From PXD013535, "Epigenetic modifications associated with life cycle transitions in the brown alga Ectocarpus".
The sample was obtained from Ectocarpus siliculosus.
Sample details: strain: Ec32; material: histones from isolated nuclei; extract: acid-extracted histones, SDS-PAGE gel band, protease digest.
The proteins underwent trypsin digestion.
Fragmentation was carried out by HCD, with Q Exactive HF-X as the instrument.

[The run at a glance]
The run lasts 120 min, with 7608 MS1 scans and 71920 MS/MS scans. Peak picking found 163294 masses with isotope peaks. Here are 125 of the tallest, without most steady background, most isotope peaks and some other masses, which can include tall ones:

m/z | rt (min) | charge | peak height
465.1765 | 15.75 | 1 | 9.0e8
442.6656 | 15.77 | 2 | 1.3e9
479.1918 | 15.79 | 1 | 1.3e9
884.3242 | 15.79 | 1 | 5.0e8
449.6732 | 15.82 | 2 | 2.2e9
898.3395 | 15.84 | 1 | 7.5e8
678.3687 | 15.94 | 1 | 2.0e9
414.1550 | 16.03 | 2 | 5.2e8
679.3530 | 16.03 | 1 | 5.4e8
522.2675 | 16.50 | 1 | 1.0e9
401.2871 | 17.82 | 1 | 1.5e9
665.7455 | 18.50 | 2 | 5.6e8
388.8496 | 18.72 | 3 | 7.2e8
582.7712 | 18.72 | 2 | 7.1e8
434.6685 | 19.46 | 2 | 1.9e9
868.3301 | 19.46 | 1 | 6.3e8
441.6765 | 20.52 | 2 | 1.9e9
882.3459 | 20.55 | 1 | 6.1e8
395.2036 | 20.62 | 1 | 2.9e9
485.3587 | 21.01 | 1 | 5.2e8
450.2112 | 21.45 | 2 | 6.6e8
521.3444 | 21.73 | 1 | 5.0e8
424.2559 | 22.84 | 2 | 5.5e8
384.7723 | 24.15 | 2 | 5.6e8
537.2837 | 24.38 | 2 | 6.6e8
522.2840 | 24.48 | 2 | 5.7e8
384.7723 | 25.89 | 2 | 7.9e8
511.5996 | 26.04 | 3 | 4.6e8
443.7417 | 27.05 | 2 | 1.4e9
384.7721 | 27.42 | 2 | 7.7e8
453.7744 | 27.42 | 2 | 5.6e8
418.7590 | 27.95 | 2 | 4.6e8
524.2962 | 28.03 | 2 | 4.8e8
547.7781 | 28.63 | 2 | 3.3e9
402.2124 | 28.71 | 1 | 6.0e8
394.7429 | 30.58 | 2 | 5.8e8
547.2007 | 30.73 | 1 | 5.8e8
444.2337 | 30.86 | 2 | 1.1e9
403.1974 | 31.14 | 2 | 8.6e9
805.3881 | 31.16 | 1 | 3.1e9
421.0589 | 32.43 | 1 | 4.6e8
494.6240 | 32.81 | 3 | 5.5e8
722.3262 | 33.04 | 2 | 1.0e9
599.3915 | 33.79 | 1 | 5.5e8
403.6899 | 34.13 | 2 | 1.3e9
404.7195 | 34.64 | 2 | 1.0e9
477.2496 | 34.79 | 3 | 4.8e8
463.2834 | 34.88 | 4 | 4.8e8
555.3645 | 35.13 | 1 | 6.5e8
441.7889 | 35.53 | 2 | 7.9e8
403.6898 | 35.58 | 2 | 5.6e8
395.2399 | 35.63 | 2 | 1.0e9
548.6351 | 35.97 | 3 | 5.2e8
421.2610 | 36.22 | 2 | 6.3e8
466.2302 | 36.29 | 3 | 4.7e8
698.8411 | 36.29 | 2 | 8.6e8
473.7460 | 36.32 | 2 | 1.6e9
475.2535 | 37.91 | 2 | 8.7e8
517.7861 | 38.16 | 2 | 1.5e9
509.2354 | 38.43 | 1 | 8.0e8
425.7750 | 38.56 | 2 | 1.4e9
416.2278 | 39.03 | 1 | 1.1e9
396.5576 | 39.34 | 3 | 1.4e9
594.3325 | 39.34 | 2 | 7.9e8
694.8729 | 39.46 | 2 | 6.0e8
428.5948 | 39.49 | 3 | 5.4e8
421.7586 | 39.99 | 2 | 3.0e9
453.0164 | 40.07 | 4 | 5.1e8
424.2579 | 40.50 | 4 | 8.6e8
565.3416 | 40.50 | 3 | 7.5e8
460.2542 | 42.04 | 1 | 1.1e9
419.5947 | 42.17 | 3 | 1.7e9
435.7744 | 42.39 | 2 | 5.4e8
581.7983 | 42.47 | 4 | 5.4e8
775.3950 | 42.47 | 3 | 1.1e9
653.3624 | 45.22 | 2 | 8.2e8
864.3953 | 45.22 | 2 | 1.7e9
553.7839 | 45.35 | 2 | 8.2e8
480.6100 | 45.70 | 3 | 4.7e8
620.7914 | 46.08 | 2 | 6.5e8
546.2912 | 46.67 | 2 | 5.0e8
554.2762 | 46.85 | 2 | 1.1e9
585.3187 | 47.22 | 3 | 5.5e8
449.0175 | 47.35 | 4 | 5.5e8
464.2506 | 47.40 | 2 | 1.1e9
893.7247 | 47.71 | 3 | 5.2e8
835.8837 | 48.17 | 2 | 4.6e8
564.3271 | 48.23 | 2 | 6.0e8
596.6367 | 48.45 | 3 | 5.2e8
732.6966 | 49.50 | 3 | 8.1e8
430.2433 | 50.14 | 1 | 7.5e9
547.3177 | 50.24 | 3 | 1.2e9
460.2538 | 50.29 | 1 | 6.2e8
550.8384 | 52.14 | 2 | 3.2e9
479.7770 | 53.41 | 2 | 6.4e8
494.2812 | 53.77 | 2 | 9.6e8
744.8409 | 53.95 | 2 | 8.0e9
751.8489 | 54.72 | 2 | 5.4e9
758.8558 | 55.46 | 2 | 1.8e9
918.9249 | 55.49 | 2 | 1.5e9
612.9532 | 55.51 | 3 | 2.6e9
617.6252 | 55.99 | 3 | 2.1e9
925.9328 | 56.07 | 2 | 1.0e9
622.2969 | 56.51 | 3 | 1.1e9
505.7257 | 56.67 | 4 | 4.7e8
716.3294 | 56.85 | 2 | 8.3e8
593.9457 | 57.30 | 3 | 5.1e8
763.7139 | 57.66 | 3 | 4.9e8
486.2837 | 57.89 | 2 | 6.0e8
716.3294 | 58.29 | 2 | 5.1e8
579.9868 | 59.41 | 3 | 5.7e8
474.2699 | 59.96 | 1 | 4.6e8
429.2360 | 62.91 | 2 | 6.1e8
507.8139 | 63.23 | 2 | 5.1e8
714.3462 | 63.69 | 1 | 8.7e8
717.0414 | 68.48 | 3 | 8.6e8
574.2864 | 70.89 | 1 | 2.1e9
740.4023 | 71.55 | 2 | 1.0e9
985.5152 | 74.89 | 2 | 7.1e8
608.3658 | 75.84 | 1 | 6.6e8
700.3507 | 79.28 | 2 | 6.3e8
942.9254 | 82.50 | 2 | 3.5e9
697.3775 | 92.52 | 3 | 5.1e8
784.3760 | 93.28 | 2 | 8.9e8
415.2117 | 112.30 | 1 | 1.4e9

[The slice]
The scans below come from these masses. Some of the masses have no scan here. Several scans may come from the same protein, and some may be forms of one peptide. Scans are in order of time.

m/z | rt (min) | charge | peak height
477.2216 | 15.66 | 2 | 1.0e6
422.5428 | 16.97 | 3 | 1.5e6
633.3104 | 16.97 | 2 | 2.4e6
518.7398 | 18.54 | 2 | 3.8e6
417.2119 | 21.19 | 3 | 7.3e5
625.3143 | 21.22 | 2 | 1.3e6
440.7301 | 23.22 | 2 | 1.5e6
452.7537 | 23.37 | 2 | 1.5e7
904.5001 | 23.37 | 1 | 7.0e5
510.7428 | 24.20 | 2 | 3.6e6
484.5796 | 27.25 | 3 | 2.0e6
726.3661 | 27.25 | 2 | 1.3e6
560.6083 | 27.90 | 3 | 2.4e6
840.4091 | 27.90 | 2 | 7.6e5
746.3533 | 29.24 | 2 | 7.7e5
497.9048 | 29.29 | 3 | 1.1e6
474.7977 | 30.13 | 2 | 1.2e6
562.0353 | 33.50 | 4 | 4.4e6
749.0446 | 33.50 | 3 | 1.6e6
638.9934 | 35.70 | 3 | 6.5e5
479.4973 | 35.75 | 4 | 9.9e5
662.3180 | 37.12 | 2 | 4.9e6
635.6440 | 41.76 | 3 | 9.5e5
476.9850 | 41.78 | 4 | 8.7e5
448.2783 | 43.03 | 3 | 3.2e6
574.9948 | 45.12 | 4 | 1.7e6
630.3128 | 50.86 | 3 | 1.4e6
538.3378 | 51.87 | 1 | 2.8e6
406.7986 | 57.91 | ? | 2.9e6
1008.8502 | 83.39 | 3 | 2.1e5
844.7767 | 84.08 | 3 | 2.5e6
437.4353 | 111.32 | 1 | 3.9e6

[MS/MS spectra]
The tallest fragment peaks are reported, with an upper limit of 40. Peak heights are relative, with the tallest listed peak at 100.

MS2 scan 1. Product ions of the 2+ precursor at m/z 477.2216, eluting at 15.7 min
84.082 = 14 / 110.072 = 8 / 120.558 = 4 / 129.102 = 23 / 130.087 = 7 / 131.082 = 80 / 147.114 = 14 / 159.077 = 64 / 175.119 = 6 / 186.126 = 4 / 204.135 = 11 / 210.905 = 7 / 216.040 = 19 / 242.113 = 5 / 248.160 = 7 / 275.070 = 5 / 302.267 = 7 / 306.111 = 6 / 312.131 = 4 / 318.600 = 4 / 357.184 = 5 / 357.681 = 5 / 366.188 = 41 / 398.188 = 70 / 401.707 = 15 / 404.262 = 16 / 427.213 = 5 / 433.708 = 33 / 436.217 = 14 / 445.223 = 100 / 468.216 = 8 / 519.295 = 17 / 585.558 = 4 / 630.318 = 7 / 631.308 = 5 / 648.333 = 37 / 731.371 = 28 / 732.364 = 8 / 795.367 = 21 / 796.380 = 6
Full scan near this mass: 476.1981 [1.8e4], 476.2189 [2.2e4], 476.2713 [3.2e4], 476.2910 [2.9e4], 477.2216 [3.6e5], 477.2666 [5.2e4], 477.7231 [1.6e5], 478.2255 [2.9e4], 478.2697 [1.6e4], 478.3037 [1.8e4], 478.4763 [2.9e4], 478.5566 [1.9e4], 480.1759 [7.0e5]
Ranked matches:
- SAM[Oxidation]EDRTK - 0.99
Interpreted peaks:
ion	m/z
y1	147.11
y2	248.16
y3	404.26
y4	519.30
y5	648.33
y6	795.37
y6^2+	398.19
y7^2+	433.71
b2	159.08
b3	306.11
y1-18	129.10
y1-17	130.09
y5-18	630.32
y5-17	631.31
y6-64	731.37
y6-64^2+	366.19
y7-64^2+	401.71
b3-64	242.11
a2	131.08
precursor-64^2+	445.22
precursor-18^2+	468.22
imm. K-17	84.08

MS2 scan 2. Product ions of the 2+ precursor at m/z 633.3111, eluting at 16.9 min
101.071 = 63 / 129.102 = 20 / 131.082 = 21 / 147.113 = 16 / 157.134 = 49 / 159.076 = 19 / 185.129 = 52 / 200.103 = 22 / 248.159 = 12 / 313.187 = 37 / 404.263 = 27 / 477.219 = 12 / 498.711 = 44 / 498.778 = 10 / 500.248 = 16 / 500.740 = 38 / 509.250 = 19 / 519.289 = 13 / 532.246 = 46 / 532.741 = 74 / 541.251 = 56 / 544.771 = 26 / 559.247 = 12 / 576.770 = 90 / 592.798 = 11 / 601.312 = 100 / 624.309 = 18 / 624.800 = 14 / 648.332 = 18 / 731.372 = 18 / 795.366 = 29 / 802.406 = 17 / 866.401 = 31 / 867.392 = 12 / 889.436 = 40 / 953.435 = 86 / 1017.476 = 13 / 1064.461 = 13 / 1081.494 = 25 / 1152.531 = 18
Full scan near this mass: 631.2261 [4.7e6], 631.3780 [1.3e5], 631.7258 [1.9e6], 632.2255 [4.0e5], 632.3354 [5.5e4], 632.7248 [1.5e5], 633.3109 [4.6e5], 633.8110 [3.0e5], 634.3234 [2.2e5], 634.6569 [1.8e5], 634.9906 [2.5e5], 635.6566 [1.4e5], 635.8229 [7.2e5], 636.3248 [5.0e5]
Against scan 1, this peptide measures about 312.18 Da heavier. The peaks in common include that scan's y1, y2, y3, y4, y5 and y6.
Ranked matches:
- IAQSAM[Oxidation]EDRTK - 0.99
Interpreted peaks:
ion	m/z
y1	147.11
y2	248.16
y3	404.26
y4	519.29
y5	648.33
y6	795.37
y7	866.40
y8	953.44
y8^2+	477.22
y9	1081.49
y9^2+	541.25
y10	1152.53
y10^2+	576.77
b2	185.13
b3	313.19
y1-18	129.10
y6-64	731.37
y7-64	802.41
y8-64	889.44
y9-17	1064.46
y9-64^2+	509.25
y9-18^2+	532.25
y9-17^2+	532.74
y10-64^2+	544.77
a2	157.13
precursor-64^2+	601.31
precursor-18^2+	624.31
precursor-17^2+	624.80
SA-28 internal	131.08
SA internal	159.08
AQ internal	200.10
imm. Q	101.07

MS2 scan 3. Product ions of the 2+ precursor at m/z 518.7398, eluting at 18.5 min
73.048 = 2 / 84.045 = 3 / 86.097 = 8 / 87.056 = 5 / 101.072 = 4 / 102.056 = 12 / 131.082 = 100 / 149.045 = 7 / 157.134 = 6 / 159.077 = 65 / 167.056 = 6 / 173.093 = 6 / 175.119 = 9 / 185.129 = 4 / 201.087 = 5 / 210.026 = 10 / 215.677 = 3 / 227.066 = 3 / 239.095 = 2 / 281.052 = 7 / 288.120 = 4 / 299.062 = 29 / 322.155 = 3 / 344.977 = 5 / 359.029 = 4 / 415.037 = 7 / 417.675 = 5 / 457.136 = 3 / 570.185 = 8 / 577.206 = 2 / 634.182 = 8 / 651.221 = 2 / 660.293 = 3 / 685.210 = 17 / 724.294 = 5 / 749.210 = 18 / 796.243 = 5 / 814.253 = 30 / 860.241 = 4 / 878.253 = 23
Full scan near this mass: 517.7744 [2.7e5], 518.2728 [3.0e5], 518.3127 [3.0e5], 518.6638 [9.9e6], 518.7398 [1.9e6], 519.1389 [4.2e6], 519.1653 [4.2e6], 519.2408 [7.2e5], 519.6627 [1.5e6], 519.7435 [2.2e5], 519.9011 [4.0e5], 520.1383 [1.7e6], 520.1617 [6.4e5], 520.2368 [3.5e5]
Relative to scan 2, the neutral mass is about 229.14 Da lighter. The peaks in common include that scan's b2. Shifted by that mass: scan 2's y3 to 175.12 (y1 here), y8 to 724.29 (y6 here).
Ranked matches:
- IAQSAM[Oxidation]EDR - 0.90
Interpreted peaks:
ion	m/z
y1	175.12
y6	724.29
b2	185.13
y6-64	660.29
y7-18^2+	417.68
a2	157.13
imm. E-18	84.05
imm. L/I	86.10
imm. Q	101.07
imm. E	102.06

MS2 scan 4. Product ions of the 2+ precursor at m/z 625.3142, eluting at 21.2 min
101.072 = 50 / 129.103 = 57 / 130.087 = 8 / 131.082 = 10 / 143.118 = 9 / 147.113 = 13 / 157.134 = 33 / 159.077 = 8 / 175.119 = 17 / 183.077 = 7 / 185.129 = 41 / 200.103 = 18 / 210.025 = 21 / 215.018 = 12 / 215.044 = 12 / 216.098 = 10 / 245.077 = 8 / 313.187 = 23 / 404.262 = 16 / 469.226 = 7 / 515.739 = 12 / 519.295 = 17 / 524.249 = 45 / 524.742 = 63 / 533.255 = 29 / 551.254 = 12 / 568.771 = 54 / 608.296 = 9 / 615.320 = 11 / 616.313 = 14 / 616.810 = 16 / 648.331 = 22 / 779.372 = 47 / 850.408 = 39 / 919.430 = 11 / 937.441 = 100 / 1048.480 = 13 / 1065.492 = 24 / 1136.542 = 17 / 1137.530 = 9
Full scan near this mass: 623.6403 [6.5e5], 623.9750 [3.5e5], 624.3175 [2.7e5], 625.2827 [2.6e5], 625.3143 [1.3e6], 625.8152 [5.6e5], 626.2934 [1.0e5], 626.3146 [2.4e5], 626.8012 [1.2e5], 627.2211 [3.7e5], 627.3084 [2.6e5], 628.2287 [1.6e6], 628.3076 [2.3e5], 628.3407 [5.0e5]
Against scan 2, this peptide measures about 15.99 Da lighter. The peaks in common include scan 2's b2, b3, y1, y3 and y5. Shifted by that mass, divided by the ion's charge: scan 2's y6 to 779.37, y7 to 850.41, y8 to 937.44, y8^2+ to 469.23, y9 to 1065.49.
Ranked matches:
- IAQSAMEDRTK - 0.99
Interpreted peaks:
ion	m/z
y1	147.11
y3	404.26
y5	648.33
y6	779.37
y7	850.41
y8	937.44
y8^2+	469.23
y9	1065.49
y9^2+	533.26
y10	1136.54
y10^2+	568.77
b2	185.13
b3	313.19
y1-18	129.10
y1-17	130.09
y8-18	919.43
y9-17	1048.48
y9-18^2+	524.25
y9-17^2+	524.74
a2	157.13
precursor-18^2+	616.31
SA-28 internal	131.08
SA internal	159.08
AQ internal	200.10
QS internal	216.10
ED internal	245.08
imm. Q	101.07
precursor-18^2+ M+1	616.81

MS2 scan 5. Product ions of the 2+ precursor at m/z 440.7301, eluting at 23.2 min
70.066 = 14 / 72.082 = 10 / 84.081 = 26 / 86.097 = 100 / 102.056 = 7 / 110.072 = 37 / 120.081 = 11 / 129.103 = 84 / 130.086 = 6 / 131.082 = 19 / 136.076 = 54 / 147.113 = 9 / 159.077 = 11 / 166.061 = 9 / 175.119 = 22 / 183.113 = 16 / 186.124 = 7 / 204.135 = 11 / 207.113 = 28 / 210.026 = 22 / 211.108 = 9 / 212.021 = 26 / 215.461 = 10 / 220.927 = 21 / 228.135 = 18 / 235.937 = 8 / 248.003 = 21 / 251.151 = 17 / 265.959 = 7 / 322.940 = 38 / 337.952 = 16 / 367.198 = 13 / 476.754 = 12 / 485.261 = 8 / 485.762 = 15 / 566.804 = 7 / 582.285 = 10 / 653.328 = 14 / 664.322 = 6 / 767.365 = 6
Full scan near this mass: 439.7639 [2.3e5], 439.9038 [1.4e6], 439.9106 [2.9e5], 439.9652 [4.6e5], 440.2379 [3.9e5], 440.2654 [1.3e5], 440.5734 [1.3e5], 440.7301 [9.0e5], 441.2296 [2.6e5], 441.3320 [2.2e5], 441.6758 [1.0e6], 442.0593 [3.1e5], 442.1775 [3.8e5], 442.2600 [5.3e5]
Ranked matches:
- LNASQYGK - 0.99
Interpreted peaks:
ion	m/z
y1	147.11
y2	204.14
y3	367.20
y5	582.29
y6	653.33
y7	767.37
b2	228.14
y1-18	129.10
y1-17	130.09
y2-18	186.12
b2-17	211.11
imm. K-17	84.08
imm. L/I	86.10
imm. Y	136.08

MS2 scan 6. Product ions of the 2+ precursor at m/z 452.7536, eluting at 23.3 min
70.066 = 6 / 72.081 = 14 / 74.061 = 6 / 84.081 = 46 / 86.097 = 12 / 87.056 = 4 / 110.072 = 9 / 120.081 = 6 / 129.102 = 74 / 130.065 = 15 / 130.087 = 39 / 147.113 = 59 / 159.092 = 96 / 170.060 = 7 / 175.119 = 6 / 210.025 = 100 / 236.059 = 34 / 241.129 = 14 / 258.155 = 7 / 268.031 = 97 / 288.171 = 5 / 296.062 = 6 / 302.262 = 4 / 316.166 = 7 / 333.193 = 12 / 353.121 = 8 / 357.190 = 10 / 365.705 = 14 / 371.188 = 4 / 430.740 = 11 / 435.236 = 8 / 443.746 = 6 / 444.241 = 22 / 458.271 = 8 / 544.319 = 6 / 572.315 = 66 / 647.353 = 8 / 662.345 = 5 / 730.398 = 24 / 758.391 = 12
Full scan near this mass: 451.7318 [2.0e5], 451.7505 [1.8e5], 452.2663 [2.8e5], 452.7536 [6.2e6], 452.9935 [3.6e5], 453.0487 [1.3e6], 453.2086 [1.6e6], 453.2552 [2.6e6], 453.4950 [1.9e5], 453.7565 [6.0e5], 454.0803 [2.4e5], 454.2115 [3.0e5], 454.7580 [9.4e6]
Ranked matches:
- TRLSNWK - 0.99
Interpreted peaks:
ion	m/z
y1	147.11
y2	333.19
y5	647.35
b2	258.16
b4	458.27
b5	572.32
b6	758.39
y1-18	129.10
y1-17	130.09
y2-17	316.17
b2-17	241.13
b6-17^2+	371.19
a1	74.06
a5	544.32
a6	730.40
precursor-18^2+	443.75
precursor-17^2+	444.24
imm. K-17	84.08
imm. L/I	86.10
imm. N	87.06
imm. W	159.09

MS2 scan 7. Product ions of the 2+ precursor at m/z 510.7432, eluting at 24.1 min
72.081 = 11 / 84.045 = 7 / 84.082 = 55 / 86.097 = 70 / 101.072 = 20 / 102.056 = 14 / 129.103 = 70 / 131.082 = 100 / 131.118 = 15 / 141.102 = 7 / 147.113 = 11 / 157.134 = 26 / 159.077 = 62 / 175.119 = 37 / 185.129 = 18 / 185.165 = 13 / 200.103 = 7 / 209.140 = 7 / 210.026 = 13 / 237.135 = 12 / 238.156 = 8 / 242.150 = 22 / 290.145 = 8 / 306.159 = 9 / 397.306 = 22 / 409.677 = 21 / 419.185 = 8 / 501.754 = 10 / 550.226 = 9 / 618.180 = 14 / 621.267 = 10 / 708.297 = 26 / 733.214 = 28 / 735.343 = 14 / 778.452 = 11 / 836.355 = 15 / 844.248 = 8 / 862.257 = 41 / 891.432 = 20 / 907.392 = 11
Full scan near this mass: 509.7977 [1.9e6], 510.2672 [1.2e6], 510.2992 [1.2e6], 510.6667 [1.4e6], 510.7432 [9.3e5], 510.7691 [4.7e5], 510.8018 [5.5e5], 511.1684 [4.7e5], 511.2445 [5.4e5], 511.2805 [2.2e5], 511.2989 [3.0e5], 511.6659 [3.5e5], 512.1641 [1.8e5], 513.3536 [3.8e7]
Relative to scan 3, this peptide measures about 15.99 Da lighter. Shared peaks include scan 3's b2 and y1. Shifted by that mass: scan 3's y6 to 708.30.
Ranked matches:
- IAQSAMEDR - 0.99
Interpreted peaks:
ion	m/z
y1	175.12
y2	290.15
y3	419.19
y4	550.23
y5	621.27
y6	708.30
y7	836.36
y8	907.39
b2	185.13
y7-18^2+	409.68
a2	157.13
imm. E-18	84.05
imm. L/I	86.10
imm. Q	101.07
imm. E	102.06

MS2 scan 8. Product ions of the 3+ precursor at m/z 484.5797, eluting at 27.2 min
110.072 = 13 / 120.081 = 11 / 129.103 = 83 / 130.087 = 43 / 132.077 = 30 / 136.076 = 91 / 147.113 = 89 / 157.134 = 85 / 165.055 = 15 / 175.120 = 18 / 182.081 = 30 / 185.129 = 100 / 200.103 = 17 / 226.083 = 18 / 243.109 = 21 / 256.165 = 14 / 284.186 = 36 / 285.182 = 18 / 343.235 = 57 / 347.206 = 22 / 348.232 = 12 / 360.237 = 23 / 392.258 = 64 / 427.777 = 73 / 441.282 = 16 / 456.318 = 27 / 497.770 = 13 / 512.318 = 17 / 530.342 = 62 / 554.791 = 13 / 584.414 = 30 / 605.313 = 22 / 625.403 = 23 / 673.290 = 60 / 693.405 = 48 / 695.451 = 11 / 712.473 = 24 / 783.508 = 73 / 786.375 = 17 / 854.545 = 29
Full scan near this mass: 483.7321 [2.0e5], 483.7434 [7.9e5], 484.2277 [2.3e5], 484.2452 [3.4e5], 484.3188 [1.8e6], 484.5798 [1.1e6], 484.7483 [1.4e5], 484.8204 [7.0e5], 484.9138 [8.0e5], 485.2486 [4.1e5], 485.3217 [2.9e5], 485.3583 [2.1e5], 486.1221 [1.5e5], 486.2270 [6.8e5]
Ranked matches:
- NQTNSDVYGIGRK - 0.99
Interpreted peaks:
ion	m/z
y1	147.11
y3	360.24
y5	530.34
y6	693.41
y6^2+	347.21
y9^2+	497.77
y10^2+	554.79
y11^2+	605.31
b2	243.11
y1-18	129.10
y1-17	130.09
b2-17	226.08
imm. Y	136.08

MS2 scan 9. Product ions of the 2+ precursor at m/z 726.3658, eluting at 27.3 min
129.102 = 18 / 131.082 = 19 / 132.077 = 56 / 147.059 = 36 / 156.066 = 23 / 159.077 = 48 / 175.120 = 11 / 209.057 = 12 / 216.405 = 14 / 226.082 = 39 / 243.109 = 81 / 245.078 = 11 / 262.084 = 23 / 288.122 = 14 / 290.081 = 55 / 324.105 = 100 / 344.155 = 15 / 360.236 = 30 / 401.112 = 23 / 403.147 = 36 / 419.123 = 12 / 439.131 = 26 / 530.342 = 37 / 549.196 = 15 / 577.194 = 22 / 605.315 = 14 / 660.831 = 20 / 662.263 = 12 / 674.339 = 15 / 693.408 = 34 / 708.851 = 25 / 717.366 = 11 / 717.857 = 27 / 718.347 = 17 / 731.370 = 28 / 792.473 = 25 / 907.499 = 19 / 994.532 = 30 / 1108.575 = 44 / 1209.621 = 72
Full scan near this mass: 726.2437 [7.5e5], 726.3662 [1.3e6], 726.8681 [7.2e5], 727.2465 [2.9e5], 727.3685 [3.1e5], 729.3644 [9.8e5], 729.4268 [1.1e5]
The same neutral mass as scan 8, at another charge and at about the same time. Recurring here: scan 8's b2, y3, y5, y6 and y11^2+.
Ranked matches:
- NQTNSDVYGIGRK - 0.99
Interpreted peaks:
ion	m/z
y3	360.24
y5	530.34
y6	693.41
y7	792.47
y8	907.50
y9	994.53
y10	1108.58
y11	1209.62
y11^2+	605.32
b2	243.11
b3	344.16
y1-18	129.10
y12-17^2+	660.83
b2-17	226.08
precursor-18^2+	717.37
precursor-17^2+	717.86

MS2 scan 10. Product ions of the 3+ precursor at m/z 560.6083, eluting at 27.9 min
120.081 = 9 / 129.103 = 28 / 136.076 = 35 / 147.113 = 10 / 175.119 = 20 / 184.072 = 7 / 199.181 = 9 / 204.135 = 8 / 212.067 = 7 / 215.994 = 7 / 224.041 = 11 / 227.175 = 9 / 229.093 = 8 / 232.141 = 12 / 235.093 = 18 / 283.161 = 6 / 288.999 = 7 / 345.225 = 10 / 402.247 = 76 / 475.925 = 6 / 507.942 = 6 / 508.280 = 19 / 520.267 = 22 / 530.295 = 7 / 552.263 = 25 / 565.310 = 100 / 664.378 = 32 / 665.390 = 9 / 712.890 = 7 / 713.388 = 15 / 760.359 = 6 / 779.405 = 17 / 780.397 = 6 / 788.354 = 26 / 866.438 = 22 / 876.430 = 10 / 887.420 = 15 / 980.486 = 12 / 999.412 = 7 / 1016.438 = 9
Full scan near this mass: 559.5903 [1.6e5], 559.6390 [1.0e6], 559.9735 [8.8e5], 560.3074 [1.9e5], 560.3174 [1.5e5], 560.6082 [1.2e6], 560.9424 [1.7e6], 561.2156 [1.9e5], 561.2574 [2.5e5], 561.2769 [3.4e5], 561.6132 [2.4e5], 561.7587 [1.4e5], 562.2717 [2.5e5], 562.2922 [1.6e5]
Ranked matches:
- NNKNQTNSDVYGIGR - 0.99
Interpreted peaks:
ion	m/z
y1	175.12
y2	232.14
y3	345.23
y4	402.25
y5	565.31
y5^2+	283.16
y6	664.38
y7	779.41
y8	866.44
y9	980.49
b2	229.09
b9	1016.44
b2-17	212.07
b9-17	999.41
imm. Y	136.08

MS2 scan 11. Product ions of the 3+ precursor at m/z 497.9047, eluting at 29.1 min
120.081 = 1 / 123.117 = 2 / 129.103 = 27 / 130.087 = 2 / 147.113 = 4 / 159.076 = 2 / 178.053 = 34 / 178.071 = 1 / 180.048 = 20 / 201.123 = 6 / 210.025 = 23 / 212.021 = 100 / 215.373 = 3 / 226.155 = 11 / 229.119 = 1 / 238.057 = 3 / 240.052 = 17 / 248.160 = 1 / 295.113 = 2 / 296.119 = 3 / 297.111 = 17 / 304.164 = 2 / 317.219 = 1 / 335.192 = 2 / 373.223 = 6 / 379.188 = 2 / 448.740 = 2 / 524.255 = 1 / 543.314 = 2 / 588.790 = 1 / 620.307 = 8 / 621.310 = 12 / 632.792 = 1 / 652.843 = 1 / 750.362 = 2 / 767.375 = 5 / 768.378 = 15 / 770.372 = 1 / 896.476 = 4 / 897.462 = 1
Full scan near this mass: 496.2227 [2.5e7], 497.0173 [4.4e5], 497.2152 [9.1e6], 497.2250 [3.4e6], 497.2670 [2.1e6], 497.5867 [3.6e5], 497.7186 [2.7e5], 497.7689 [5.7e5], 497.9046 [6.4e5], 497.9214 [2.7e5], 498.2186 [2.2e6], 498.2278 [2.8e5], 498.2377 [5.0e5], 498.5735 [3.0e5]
Ranked matches:
- DLTKDM[Oxidation]NDPEAVK - 0.90
Interpreted peaks:
ion	m/z
y1	147.11
y3	317.22
y5	543.31
b2	229.12
y1-18	129.10
y1-17	130.09
b7-64	770.37
a2	201.12

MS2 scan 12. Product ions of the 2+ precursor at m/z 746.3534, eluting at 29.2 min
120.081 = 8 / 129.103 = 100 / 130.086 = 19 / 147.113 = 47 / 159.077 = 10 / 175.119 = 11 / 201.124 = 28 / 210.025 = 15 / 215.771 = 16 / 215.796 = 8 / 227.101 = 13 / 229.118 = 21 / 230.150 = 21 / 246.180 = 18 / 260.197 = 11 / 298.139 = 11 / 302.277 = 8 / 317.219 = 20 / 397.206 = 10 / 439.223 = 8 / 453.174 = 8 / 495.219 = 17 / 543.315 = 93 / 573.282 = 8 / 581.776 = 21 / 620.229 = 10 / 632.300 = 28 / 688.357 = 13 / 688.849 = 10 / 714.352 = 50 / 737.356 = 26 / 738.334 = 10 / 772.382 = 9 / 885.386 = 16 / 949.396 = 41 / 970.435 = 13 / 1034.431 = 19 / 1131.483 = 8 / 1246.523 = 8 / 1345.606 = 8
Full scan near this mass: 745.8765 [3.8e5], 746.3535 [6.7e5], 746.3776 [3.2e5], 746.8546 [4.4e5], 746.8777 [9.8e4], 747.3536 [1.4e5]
The same neutral mass as scan 11, in a different charge state and at about the same time. The peaks in common include that scan's b2, y1, y3 and y5.
Ranked matches:
- DLTKDM[Oxidation]NDPEAVK - 0.99
Interpreted peaks:
ion	m/z
y1	147.11
y2	246.18
y3	317.22
y5	543.32
y7	772.38
y9	1034.43
y10^2+	581.78
y11^2+	632.30
y12^2+	688.85
b2	229.12
b5	573.28
b8	949.40
b11	1246.52
b12	1345.61
y1-18	129.10
y1-17	130.09
a2	201.12
precursor-64^2+	714.35
precursor-18^2+	737.36
PE internal	227.10
TK internal	230.15
PEA internal	298.14
PEAV internal	397.21

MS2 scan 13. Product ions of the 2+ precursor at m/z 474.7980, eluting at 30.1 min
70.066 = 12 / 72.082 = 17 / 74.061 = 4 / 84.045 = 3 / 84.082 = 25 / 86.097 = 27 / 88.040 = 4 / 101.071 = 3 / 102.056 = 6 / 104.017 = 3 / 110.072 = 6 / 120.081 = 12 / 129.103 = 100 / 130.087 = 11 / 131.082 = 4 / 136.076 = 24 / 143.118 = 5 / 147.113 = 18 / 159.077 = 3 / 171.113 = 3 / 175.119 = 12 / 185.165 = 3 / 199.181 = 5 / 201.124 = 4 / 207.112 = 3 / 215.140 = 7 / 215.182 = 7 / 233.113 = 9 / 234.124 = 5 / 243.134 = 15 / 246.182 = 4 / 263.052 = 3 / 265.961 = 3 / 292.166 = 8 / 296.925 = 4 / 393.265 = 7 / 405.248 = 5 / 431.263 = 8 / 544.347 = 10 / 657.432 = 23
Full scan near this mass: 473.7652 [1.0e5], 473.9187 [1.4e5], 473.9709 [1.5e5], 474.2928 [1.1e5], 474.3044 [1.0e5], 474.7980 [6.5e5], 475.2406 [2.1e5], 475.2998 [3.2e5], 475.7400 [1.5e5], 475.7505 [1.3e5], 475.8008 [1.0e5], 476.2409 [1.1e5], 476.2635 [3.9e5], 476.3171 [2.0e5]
Ranked matches:
- YKIIANVK - 0.99
Interpreted peaks:
ion	m/z
y1	147.11
y2	246.18
y4	431.26
y5	544.35
y6	657.43
y7^2+	393.27
b2	292.17
b3	405.25
y1-18	129.10
y1-17	130.09
imm. V	72.08
imm. K-17	84.08
imm. L/I	86.10
imm. Y	136.08

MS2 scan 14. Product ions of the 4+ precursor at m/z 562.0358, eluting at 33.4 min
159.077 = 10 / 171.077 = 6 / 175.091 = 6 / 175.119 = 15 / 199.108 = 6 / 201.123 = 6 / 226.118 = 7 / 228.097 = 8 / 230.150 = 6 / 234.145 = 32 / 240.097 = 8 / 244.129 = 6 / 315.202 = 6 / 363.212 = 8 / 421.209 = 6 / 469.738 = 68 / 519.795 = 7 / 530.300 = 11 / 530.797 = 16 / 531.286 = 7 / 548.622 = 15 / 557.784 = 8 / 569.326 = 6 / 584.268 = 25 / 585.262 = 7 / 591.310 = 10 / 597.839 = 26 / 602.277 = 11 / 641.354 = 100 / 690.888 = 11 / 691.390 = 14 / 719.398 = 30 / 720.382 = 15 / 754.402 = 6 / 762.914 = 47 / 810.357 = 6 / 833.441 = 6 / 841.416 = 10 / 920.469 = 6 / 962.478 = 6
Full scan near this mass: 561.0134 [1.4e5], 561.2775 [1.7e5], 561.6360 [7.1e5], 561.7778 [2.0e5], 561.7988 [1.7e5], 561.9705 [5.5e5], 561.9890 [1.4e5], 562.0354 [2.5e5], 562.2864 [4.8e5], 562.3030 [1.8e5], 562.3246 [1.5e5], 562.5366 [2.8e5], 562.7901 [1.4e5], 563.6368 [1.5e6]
Ranked matches:
- EQTKDPEKEVVEIENKDSK - 0.90
Interpreted peaks:
ion	m/z
y2	234.15
y3^2+	175.09
y5	591.31
y7	833.44
y8	962.48
y9^2+	531.29
y14^3+	548.62
b4^2+	244.13
b5	602.28
b2-18	240.10
b5-18	584.27
b5-17	585.26
b7-18	810.36
b8-18^2+	469.74
precursor-17^4+	557.78

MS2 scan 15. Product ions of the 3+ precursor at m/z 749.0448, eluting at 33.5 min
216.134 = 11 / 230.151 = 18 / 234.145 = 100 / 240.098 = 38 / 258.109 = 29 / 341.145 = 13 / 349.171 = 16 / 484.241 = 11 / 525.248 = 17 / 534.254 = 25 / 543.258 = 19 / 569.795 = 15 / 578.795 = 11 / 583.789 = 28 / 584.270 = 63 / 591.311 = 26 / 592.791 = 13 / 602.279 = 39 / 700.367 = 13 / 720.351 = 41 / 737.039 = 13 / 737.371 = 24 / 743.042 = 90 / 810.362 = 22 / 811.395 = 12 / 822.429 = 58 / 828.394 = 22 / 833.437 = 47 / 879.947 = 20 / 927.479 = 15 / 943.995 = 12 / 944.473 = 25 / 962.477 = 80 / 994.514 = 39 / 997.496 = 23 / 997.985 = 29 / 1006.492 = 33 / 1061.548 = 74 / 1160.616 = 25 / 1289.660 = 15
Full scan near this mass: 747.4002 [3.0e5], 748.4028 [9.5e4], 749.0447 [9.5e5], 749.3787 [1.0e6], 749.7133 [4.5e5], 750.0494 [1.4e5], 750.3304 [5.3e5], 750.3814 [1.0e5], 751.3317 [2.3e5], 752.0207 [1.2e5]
The same neutral mass as scan 14, in a different charge state and at about the same time. Shared peaks include that scan's b5, y2, y5, y7 and y8.
Ranked matches:
- EQTKDPEKEVVEIENKDSK - 0.99
Interpreted peaks:
ion	m/z
y2	234.15
y3	349.17
y5	591.31
y6	720.35
y7	833.44
y8	962.48
y9	1061.55
y10	1160.62
y11	1289.66
y14^2+	822.43
y15^2+	879.95
y16^2+	944.00
y17^2+	994.51
b2	258.11
b5	602.28
b9^2+	543.26
b10^2+	592.79
b17^2+	1006.49
y2-18	216.13
y8-18	944.47
b2-18	240.10
b3-18	341.15
b5-18	584.27
b7-18	810.36
b9-18^2+	534.25
b10-18^2+	583.79
b17-18^2+	997.50
b17-17^2+	997.99
precursor-18^3+	743.04
TK internal	230.15
PEKE internal	484.24

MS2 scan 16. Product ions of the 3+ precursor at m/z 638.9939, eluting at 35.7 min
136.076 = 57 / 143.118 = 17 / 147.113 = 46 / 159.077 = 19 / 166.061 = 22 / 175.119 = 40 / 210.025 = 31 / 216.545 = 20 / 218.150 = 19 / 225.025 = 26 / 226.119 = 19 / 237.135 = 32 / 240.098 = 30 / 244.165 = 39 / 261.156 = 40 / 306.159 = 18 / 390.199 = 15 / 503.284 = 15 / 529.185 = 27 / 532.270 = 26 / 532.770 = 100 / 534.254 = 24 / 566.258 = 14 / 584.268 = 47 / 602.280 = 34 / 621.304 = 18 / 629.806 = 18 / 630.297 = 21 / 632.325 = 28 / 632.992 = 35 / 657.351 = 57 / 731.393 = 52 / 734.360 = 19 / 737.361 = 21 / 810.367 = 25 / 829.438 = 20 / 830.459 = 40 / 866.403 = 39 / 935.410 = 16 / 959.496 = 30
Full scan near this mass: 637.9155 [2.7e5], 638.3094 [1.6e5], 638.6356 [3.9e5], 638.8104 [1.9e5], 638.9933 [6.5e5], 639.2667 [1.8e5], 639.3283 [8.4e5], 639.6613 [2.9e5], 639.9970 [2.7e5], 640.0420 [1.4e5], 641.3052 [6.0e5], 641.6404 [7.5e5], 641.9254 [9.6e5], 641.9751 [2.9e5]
Relative to scan 15, the neutral mass is about 330.15 Da lighter. Shared peaks include scan 15's b5. Shifted by that mass: scan 15's y5 to 261.16 (y2 here), y6 to 390.20 (y3 here), y7 to 503.28 (y4 here), y8 to 632.33 (y5 here), y9 to 731.39 (y6 here).
Ranked matches:
- EQTKDPEKEVVEIENK - 0.99
Interpreted peaks:
ion	m/z
y1	147.11
y2	261.16
y3	390.20
y4	503.28
y5	632.33
y6	731.39
y7	830.46
y8	959.50
y11^2+	657.35
y14^2+	829.44
b5	602.28
b2-18	240.10
b5-18	584.27
b7-18	810.37
b9-18^2+	534.25
precursor-18^3+	632.99

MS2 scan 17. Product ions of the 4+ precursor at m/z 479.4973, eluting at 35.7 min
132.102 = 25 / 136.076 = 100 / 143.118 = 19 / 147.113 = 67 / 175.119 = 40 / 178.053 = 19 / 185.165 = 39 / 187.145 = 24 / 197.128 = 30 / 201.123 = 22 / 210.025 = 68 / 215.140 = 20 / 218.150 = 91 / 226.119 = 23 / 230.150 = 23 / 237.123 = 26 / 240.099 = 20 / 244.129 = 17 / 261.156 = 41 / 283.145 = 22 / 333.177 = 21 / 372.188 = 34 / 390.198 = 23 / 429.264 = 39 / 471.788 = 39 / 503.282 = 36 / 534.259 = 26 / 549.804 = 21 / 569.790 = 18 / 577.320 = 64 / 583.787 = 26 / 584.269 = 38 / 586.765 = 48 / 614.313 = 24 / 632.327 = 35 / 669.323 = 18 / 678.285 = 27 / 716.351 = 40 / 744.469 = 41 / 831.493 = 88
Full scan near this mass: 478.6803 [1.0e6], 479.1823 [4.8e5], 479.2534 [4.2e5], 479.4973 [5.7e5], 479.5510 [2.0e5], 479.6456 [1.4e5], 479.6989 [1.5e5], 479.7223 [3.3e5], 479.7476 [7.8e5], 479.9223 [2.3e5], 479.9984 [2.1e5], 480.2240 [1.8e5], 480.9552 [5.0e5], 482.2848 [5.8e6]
Same neutral mass as scan 16, in a different charge state and at about the same time. The peaks in common include that scan's y1, y2, y3, y4 and y5.
Ranked matches:
- EQTKDPEKEVVEIENK - 0.90
Interpreted peaks:
ion	m/z
y1	147.11
y2	261.16
y3	390.20
y4	503.28
y5	632.33
b4^2+	244.13
y3-18	372.19
y5-18	614.31
b2-18	240.10
b5-18	584.27
b9-18^2+	534.26
b10-18^2+	583.79

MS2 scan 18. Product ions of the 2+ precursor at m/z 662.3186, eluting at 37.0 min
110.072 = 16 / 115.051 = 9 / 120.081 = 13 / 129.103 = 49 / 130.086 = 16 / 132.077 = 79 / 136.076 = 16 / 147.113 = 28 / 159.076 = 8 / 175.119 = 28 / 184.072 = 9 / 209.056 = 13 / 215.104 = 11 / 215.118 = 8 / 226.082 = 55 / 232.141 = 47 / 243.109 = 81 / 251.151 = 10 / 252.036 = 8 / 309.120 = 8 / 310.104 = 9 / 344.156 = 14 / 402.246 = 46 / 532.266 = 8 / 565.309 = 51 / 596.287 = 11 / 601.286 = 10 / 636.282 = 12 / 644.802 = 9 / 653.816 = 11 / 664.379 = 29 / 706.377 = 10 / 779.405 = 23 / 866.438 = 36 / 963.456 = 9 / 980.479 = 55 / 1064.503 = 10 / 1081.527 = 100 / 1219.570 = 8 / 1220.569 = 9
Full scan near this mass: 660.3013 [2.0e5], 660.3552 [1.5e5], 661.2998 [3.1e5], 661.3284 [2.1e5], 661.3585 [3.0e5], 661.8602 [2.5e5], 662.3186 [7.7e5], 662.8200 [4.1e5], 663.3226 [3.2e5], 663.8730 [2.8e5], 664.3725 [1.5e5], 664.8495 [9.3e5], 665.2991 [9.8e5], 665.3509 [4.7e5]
Against scan 9, this peptide measures about 128.09 Da lighter. Recurring here: scan 9's b2 and b3. Shifted by that mass: scan 9's y3 to 232.14 (y2 here), y5 to 402.25 (y4 here), y6 to 565.31 (y5 here), y7 to 664.38 (y6 here), y8 to 779.41 (y7 here).
Ranked matches:
- NQTNSDVYGIGR - 0.99
Interpreted peaks:
ion	m/z
y1	175.12
y2	232.14
y4	402.25
y5	565.31
y6	664.38
y7	779.41
y8	866.44
y9	980.48
y10	1081.53
b2	243.11
b3	344.16
y9-17	963.46
y10-17	1064.50
y10-18^2+	532.27
y11-18^2+	596.29
b2-17	226.08
DV internal	215.10
imm. Y	136.08

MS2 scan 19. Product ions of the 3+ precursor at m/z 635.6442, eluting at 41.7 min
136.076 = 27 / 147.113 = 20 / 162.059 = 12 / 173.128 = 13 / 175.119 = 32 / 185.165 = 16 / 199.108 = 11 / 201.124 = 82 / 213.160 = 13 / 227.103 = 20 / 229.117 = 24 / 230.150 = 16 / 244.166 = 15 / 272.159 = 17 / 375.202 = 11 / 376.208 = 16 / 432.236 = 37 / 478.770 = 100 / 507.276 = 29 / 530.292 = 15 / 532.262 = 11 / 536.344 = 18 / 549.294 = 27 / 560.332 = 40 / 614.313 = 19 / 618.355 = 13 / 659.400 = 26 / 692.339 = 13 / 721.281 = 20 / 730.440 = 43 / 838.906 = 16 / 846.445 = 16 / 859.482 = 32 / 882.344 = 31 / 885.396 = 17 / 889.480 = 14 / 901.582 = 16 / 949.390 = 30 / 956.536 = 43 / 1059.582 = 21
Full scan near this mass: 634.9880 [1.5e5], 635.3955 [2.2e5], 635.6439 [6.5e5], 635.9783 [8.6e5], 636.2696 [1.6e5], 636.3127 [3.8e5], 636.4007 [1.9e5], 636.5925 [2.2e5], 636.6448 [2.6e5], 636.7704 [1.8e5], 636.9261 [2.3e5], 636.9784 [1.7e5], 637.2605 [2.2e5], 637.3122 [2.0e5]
Relative to scan 11, the neutral mass is about 413.22 Da heavier. The peaks in common include scan 11's b2. Moved by the same mass: scan 11's y1 to 560.33 (y4 here), y3 to 730.44 (y6 here), y5 to 956.54 (y8 here).
Ranked matches:
- DLTKDM[Oxidation]NDPEAVKWAR - 0.99
Interpreted peaks:
ion	m/z
y1	175.12
y3	432.24
y4	560.33
y5	659.40
y6	730.44
y7	859.48
y8	956.54
y8^2+	478.77
y14^2+	838.91
b2	229.12
b8	949.39
y4-17^2+	272.16
b8-64	885.40
a2	201.12
precursor-64^3+	614.31
PE-28 internal	199.11
PE internal	227.10
TK internal	230.15

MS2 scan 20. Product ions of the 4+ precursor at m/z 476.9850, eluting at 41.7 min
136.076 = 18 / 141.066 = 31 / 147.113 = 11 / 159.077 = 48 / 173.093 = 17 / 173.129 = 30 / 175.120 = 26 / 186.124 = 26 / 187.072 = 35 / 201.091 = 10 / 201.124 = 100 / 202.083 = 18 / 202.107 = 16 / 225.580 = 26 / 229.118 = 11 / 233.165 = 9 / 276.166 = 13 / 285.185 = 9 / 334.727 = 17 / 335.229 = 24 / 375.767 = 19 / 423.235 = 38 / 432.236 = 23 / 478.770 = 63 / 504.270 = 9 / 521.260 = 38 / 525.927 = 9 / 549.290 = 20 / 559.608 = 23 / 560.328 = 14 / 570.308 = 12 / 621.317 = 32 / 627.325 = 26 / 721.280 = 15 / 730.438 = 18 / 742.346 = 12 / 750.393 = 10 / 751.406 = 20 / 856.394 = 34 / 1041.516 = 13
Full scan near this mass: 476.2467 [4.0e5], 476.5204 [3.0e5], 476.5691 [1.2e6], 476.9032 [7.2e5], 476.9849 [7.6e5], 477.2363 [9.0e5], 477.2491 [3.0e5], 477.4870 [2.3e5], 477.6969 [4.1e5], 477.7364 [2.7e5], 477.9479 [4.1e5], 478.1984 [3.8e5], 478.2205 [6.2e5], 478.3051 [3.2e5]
The same neutral mass as scan 19, at another charge and at about the same time. Recurring here: that scan's b2, y1, y3, y4, y6 and y8^2+.
Ranked matches:
- DLTKDM[Oxidation]NDPEAVKWAR - 0.90
Interpreted peaks:
ion	m/z
y1	175.12
y3	432.24
y4	560.33
y6	730.44
y8^2+	478.77
y13^3+	525.93
y14^3+	559.61
b2	229.12
a2	201.12

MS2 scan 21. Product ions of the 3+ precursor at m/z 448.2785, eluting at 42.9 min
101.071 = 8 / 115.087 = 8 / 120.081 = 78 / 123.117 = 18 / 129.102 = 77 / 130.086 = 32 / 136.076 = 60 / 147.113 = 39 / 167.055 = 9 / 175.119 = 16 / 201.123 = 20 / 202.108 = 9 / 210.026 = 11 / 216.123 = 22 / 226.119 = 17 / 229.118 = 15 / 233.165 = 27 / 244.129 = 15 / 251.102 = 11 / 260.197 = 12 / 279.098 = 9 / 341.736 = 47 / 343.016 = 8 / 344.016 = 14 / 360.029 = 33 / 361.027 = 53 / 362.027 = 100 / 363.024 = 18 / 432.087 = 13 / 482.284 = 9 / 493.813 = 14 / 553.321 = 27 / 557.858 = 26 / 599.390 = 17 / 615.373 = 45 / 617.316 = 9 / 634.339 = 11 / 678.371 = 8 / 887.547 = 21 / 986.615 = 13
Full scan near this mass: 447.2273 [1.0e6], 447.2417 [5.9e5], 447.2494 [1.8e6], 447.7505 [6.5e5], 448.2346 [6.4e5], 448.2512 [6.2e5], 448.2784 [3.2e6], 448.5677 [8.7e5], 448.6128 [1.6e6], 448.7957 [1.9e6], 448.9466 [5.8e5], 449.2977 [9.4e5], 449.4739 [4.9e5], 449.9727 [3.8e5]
Ranked matches:
- IDKVNFRPILK - 0.99
Interpreted peaks:
ion	m/z
y1	147.11
y2	260.20
y7	887.55
y8	986.62
y8^2+	493.81
y9^2+	557.86
y10^2+	615.37
b2	229.12
y1-18	129.10
y1-17	130.09
a2	201.12
imm. F	120.08

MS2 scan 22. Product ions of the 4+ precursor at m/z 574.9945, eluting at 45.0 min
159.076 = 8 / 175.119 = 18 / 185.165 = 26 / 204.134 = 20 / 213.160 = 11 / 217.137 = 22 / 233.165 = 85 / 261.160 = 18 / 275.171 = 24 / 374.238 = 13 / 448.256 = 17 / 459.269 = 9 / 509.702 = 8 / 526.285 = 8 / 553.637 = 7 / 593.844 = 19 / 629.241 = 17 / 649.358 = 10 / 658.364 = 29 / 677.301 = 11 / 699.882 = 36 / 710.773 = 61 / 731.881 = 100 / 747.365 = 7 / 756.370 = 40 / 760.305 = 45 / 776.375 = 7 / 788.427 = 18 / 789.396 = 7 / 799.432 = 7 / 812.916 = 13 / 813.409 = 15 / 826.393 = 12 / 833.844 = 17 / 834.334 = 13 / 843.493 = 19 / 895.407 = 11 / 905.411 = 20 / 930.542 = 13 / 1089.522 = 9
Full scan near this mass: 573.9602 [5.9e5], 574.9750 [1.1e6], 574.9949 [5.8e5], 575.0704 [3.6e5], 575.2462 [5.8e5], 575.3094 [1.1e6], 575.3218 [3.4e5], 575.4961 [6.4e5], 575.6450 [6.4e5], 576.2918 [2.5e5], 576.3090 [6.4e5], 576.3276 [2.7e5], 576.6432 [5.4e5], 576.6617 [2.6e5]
Ranked matches: not identified

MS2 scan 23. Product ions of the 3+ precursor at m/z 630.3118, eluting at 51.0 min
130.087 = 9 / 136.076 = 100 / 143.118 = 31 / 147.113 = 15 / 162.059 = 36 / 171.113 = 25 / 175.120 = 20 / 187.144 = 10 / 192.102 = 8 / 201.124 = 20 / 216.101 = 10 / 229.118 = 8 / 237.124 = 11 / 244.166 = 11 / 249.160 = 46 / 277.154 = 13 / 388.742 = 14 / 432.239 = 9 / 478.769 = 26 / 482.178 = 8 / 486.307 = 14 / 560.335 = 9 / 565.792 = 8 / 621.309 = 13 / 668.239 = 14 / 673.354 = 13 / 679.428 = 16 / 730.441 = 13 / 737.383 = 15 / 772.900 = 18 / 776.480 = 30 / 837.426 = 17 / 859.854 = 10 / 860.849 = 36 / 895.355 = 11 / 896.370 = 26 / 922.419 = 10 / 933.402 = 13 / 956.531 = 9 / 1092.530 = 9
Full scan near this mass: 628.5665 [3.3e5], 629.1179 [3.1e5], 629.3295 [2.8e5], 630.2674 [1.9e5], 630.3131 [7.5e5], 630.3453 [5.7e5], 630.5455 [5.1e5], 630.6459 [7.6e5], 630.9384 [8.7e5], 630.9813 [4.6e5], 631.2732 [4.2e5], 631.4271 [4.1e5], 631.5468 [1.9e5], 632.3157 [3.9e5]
Compared with scan 19, this peptide measures about 16.00 Da lighter. Shared peaks include scan 19's b2, y1, y3, y4, y6, y8 and y8^2+. Shifted by that mass: that scan's b8 to 933.40.
Ranked matches:
- DLTKDMNDPEAVKWAR - 0.90
Interpreted peaks:
ion	m/z
y1	175.12
y3	432.24
y4	560.34
y6	730.44
y8	956.53
y8^2+	478.77
b2	229.12
b8	933.40
a2	201.12

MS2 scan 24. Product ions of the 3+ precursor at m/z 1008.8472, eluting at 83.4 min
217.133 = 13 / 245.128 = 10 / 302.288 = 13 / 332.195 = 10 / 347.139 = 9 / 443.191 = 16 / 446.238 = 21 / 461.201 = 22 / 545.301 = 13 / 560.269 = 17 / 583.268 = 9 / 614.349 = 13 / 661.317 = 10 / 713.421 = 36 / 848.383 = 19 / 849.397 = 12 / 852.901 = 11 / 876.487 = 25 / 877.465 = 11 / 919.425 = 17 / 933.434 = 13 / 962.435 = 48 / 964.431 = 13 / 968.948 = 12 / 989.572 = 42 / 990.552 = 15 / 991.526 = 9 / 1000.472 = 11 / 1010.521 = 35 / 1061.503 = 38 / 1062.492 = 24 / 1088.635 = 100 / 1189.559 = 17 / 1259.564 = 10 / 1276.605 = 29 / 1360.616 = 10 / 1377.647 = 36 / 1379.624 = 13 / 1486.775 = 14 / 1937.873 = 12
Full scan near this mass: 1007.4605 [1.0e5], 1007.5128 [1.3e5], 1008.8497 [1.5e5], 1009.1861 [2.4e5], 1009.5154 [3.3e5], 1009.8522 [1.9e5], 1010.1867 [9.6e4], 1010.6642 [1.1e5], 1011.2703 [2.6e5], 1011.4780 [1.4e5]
Ranked matches:
- KEATAIVYLVPFSEVTSQVNC[Propionamide]EVNGQK - 0.75
Interpreted peaks:
ion	m/z
y3	332.20
y4	446.24
y5	545.30
y7	848.38
y8	962.44
y9	1061.50
y10	1189.56
y11	1276.61
y12	1377.65
y17^2+	968.95
b6	614.35
b7	713.42
b8	876.49
b9	989.57
b10	1088.64
y11-17	1259.56
y12-17	1360.62
PF-28 internal	217.13
PF internal	245.13
PFSE internal	461.20
PFSEV internal	560.27
PFSEVT internal	661.32

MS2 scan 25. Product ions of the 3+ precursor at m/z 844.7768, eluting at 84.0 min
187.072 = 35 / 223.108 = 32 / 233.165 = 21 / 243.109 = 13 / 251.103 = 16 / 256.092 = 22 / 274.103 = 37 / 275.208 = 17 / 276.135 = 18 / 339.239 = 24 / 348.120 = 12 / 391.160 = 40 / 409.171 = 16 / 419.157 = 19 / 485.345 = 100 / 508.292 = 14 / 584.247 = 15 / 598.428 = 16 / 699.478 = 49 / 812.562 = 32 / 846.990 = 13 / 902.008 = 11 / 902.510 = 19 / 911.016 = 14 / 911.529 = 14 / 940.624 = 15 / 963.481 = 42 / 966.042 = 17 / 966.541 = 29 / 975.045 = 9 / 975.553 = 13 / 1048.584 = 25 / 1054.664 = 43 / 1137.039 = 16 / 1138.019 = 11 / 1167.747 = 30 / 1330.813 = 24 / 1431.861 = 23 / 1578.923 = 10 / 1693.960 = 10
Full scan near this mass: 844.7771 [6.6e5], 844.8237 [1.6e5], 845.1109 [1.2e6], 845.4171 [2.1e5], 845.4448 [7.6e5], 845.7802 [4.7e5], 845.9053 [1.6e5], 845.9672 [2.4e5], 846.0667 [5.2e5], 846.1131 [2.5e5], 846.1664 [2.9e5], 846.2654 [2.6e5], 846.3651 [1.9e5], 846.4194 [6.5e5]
Ranked matches:
- ADSYFQQNFTYLNQITLPLKK - 0.99
Interpreted peaks:
ion	m/z
y2	275.21
y4	485.35
y5	598.43
y6	699.48
y7	812.56
y8	940.62
y9	1054.66
y10	1167.75
y11	1330.81
y12	1431.86
y13	1578.92
y14^2+	846.99
y15^2+	911.02
y16^2+	975.05
y17^2+	1048.58
b2	187.07
b3	274.10
y15-18^2+	902.01
y15-17^2+	902.51
y16-18^2+	966.04
y16-17^2+	966.54
b3-18	256.09
b4-18	419.16
SY-28 internal	223.11
QN internal	243.11
SY internal	251.10
FQ internal	276.14
PLK internal	339.24
y16^2+ M+1	975.55

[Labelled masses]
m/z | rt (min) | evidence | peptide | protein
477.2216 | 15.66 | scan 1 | SAM[Oxidation]EDRTK | Uncharacterized protein (D7G2I8)
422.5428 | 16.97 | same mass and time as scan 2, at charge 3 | IAQSAM[Oxidation]EDRTK | Uncharacterized protein (D7G2I8)
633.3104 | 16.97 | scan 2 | IAQSAM[Oxidation]EDRTK | Uncharacterized protein (D7G2I8)
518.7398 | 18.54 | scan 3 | IAQSAM[Oxidation]EDR | Uncharacterized protein (D7G2I8)
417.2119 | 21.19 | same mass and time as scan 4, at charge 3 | IAQSAMEDRTK | Uncharacterized protein (D7G2I8)
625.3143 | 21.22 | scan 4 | IAQSAMEDRTK | Uncharacterized protein (D7G2I8)
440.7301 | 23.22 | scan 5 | LNASQYGK | Uncharacterized protein (D7G2I8)
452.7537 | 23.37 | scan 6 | TRLSNWK | Large ribosomal subunit protein bL32c (D1J6Z0)
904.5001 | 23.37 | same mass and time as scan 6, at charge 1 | TRLSNWK | Large ribosomal subunit protein bL32c (D1J6Z0)
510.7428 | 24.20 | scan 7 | IAQSAMEDR | Uncharacterized protein (D7G2I8)
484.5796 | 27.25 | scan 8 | NQTNSDVYGIGRK | rps9
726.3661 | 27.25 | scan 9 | NQTNSDVYGIGRK | rps9
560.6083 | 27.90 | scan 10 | NNKNQTNSDVYGIGR | rps9
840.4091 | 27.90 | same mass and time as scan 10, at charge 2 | NNKNQTNSDVYGIGR | rps9
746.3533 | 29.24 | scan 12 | DLTKDM[Oxidation]NDPEAVK | Uncharacterized protein (D7G2I8)
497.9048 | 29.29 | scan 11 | DLTKDM[Oxidation]NDPEAVK | Uncharacterized protein (D7G2I8)
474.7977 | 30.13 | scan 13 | YKIIANVK | rps9
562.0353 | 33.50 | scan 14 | EQTKDPEKEVVEIENKDSK | Large ribosomal subunit protein bL32c (D1J6Z0)
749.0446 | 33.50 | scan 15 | EQTKDPEKEVVEIENKDSK | Large ribosomal subunit protein bL32c (D1J6Z0)
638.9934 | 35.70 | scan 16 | EQTKDPEKEVVEIENK | Large ribosomal subunit protein bL32c (D1J6Z0)
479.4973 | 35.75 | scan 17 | EQTKDPEKEVVEIENK | Large ribosomal subunit protein bL32c (D1J6Z0)
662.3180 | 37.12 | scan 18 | NQTNSDVYGIGR | rps9
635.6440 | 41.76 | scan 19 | DLTKDM[Oxidation]NDPEAVKWAR | Uncharacterized protein (D7G2I8)
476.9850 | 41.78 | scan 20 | DLTKDM[Oxidation]NDPEAVKWAR | Uncharacterized protein (D7G2I8)
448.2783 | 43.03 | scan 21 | IDKVNFRPILK | rps9
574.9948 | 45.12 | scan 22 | unlabelled | -
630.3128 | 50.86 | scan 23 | DLTKDMNDPEAVKWAR | Uncharacterized protein (D7G2I8)
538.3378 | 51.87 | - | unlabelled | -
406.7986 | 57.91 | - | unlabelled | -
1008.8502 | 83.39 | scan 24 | KEATAIVYLVPFSEVTSQVNC[Propionamide]EVNGQK (uncertain) | rps9, if the peptide is right
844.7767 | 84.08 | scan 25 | ADSYFQQNFTYLNQITLPLKK | rps9
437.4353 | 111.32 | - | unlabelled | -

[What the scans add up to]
- Scans 1, 2, 3, 4, 5, 7, 11, 12, 19, 20 and 23: 6 peptides of Uncharacterized protein (Esi_0479_0011, D7G2I8). These scans cover residues 25-32, 37-52 and 57-67 of its 160 residues.
- Scans 6, 14, 15, 16 and 17: 3 peptides of Large ribosomal subunit protein bL32c (rpl32_1, D1J6Z0). These scans cover residues 15-21 and 46-64 of its 72 residues.
- Scans 8, 9, 10, 13, 18, 21 and 25: 6 peptides of Small ribosomal subunit protein uS9c (rps9, D1J729). These scans cover residues 2-17, 45-65, 72-79 and 101-111 of its 142 residues. Scan 24 may belong here too.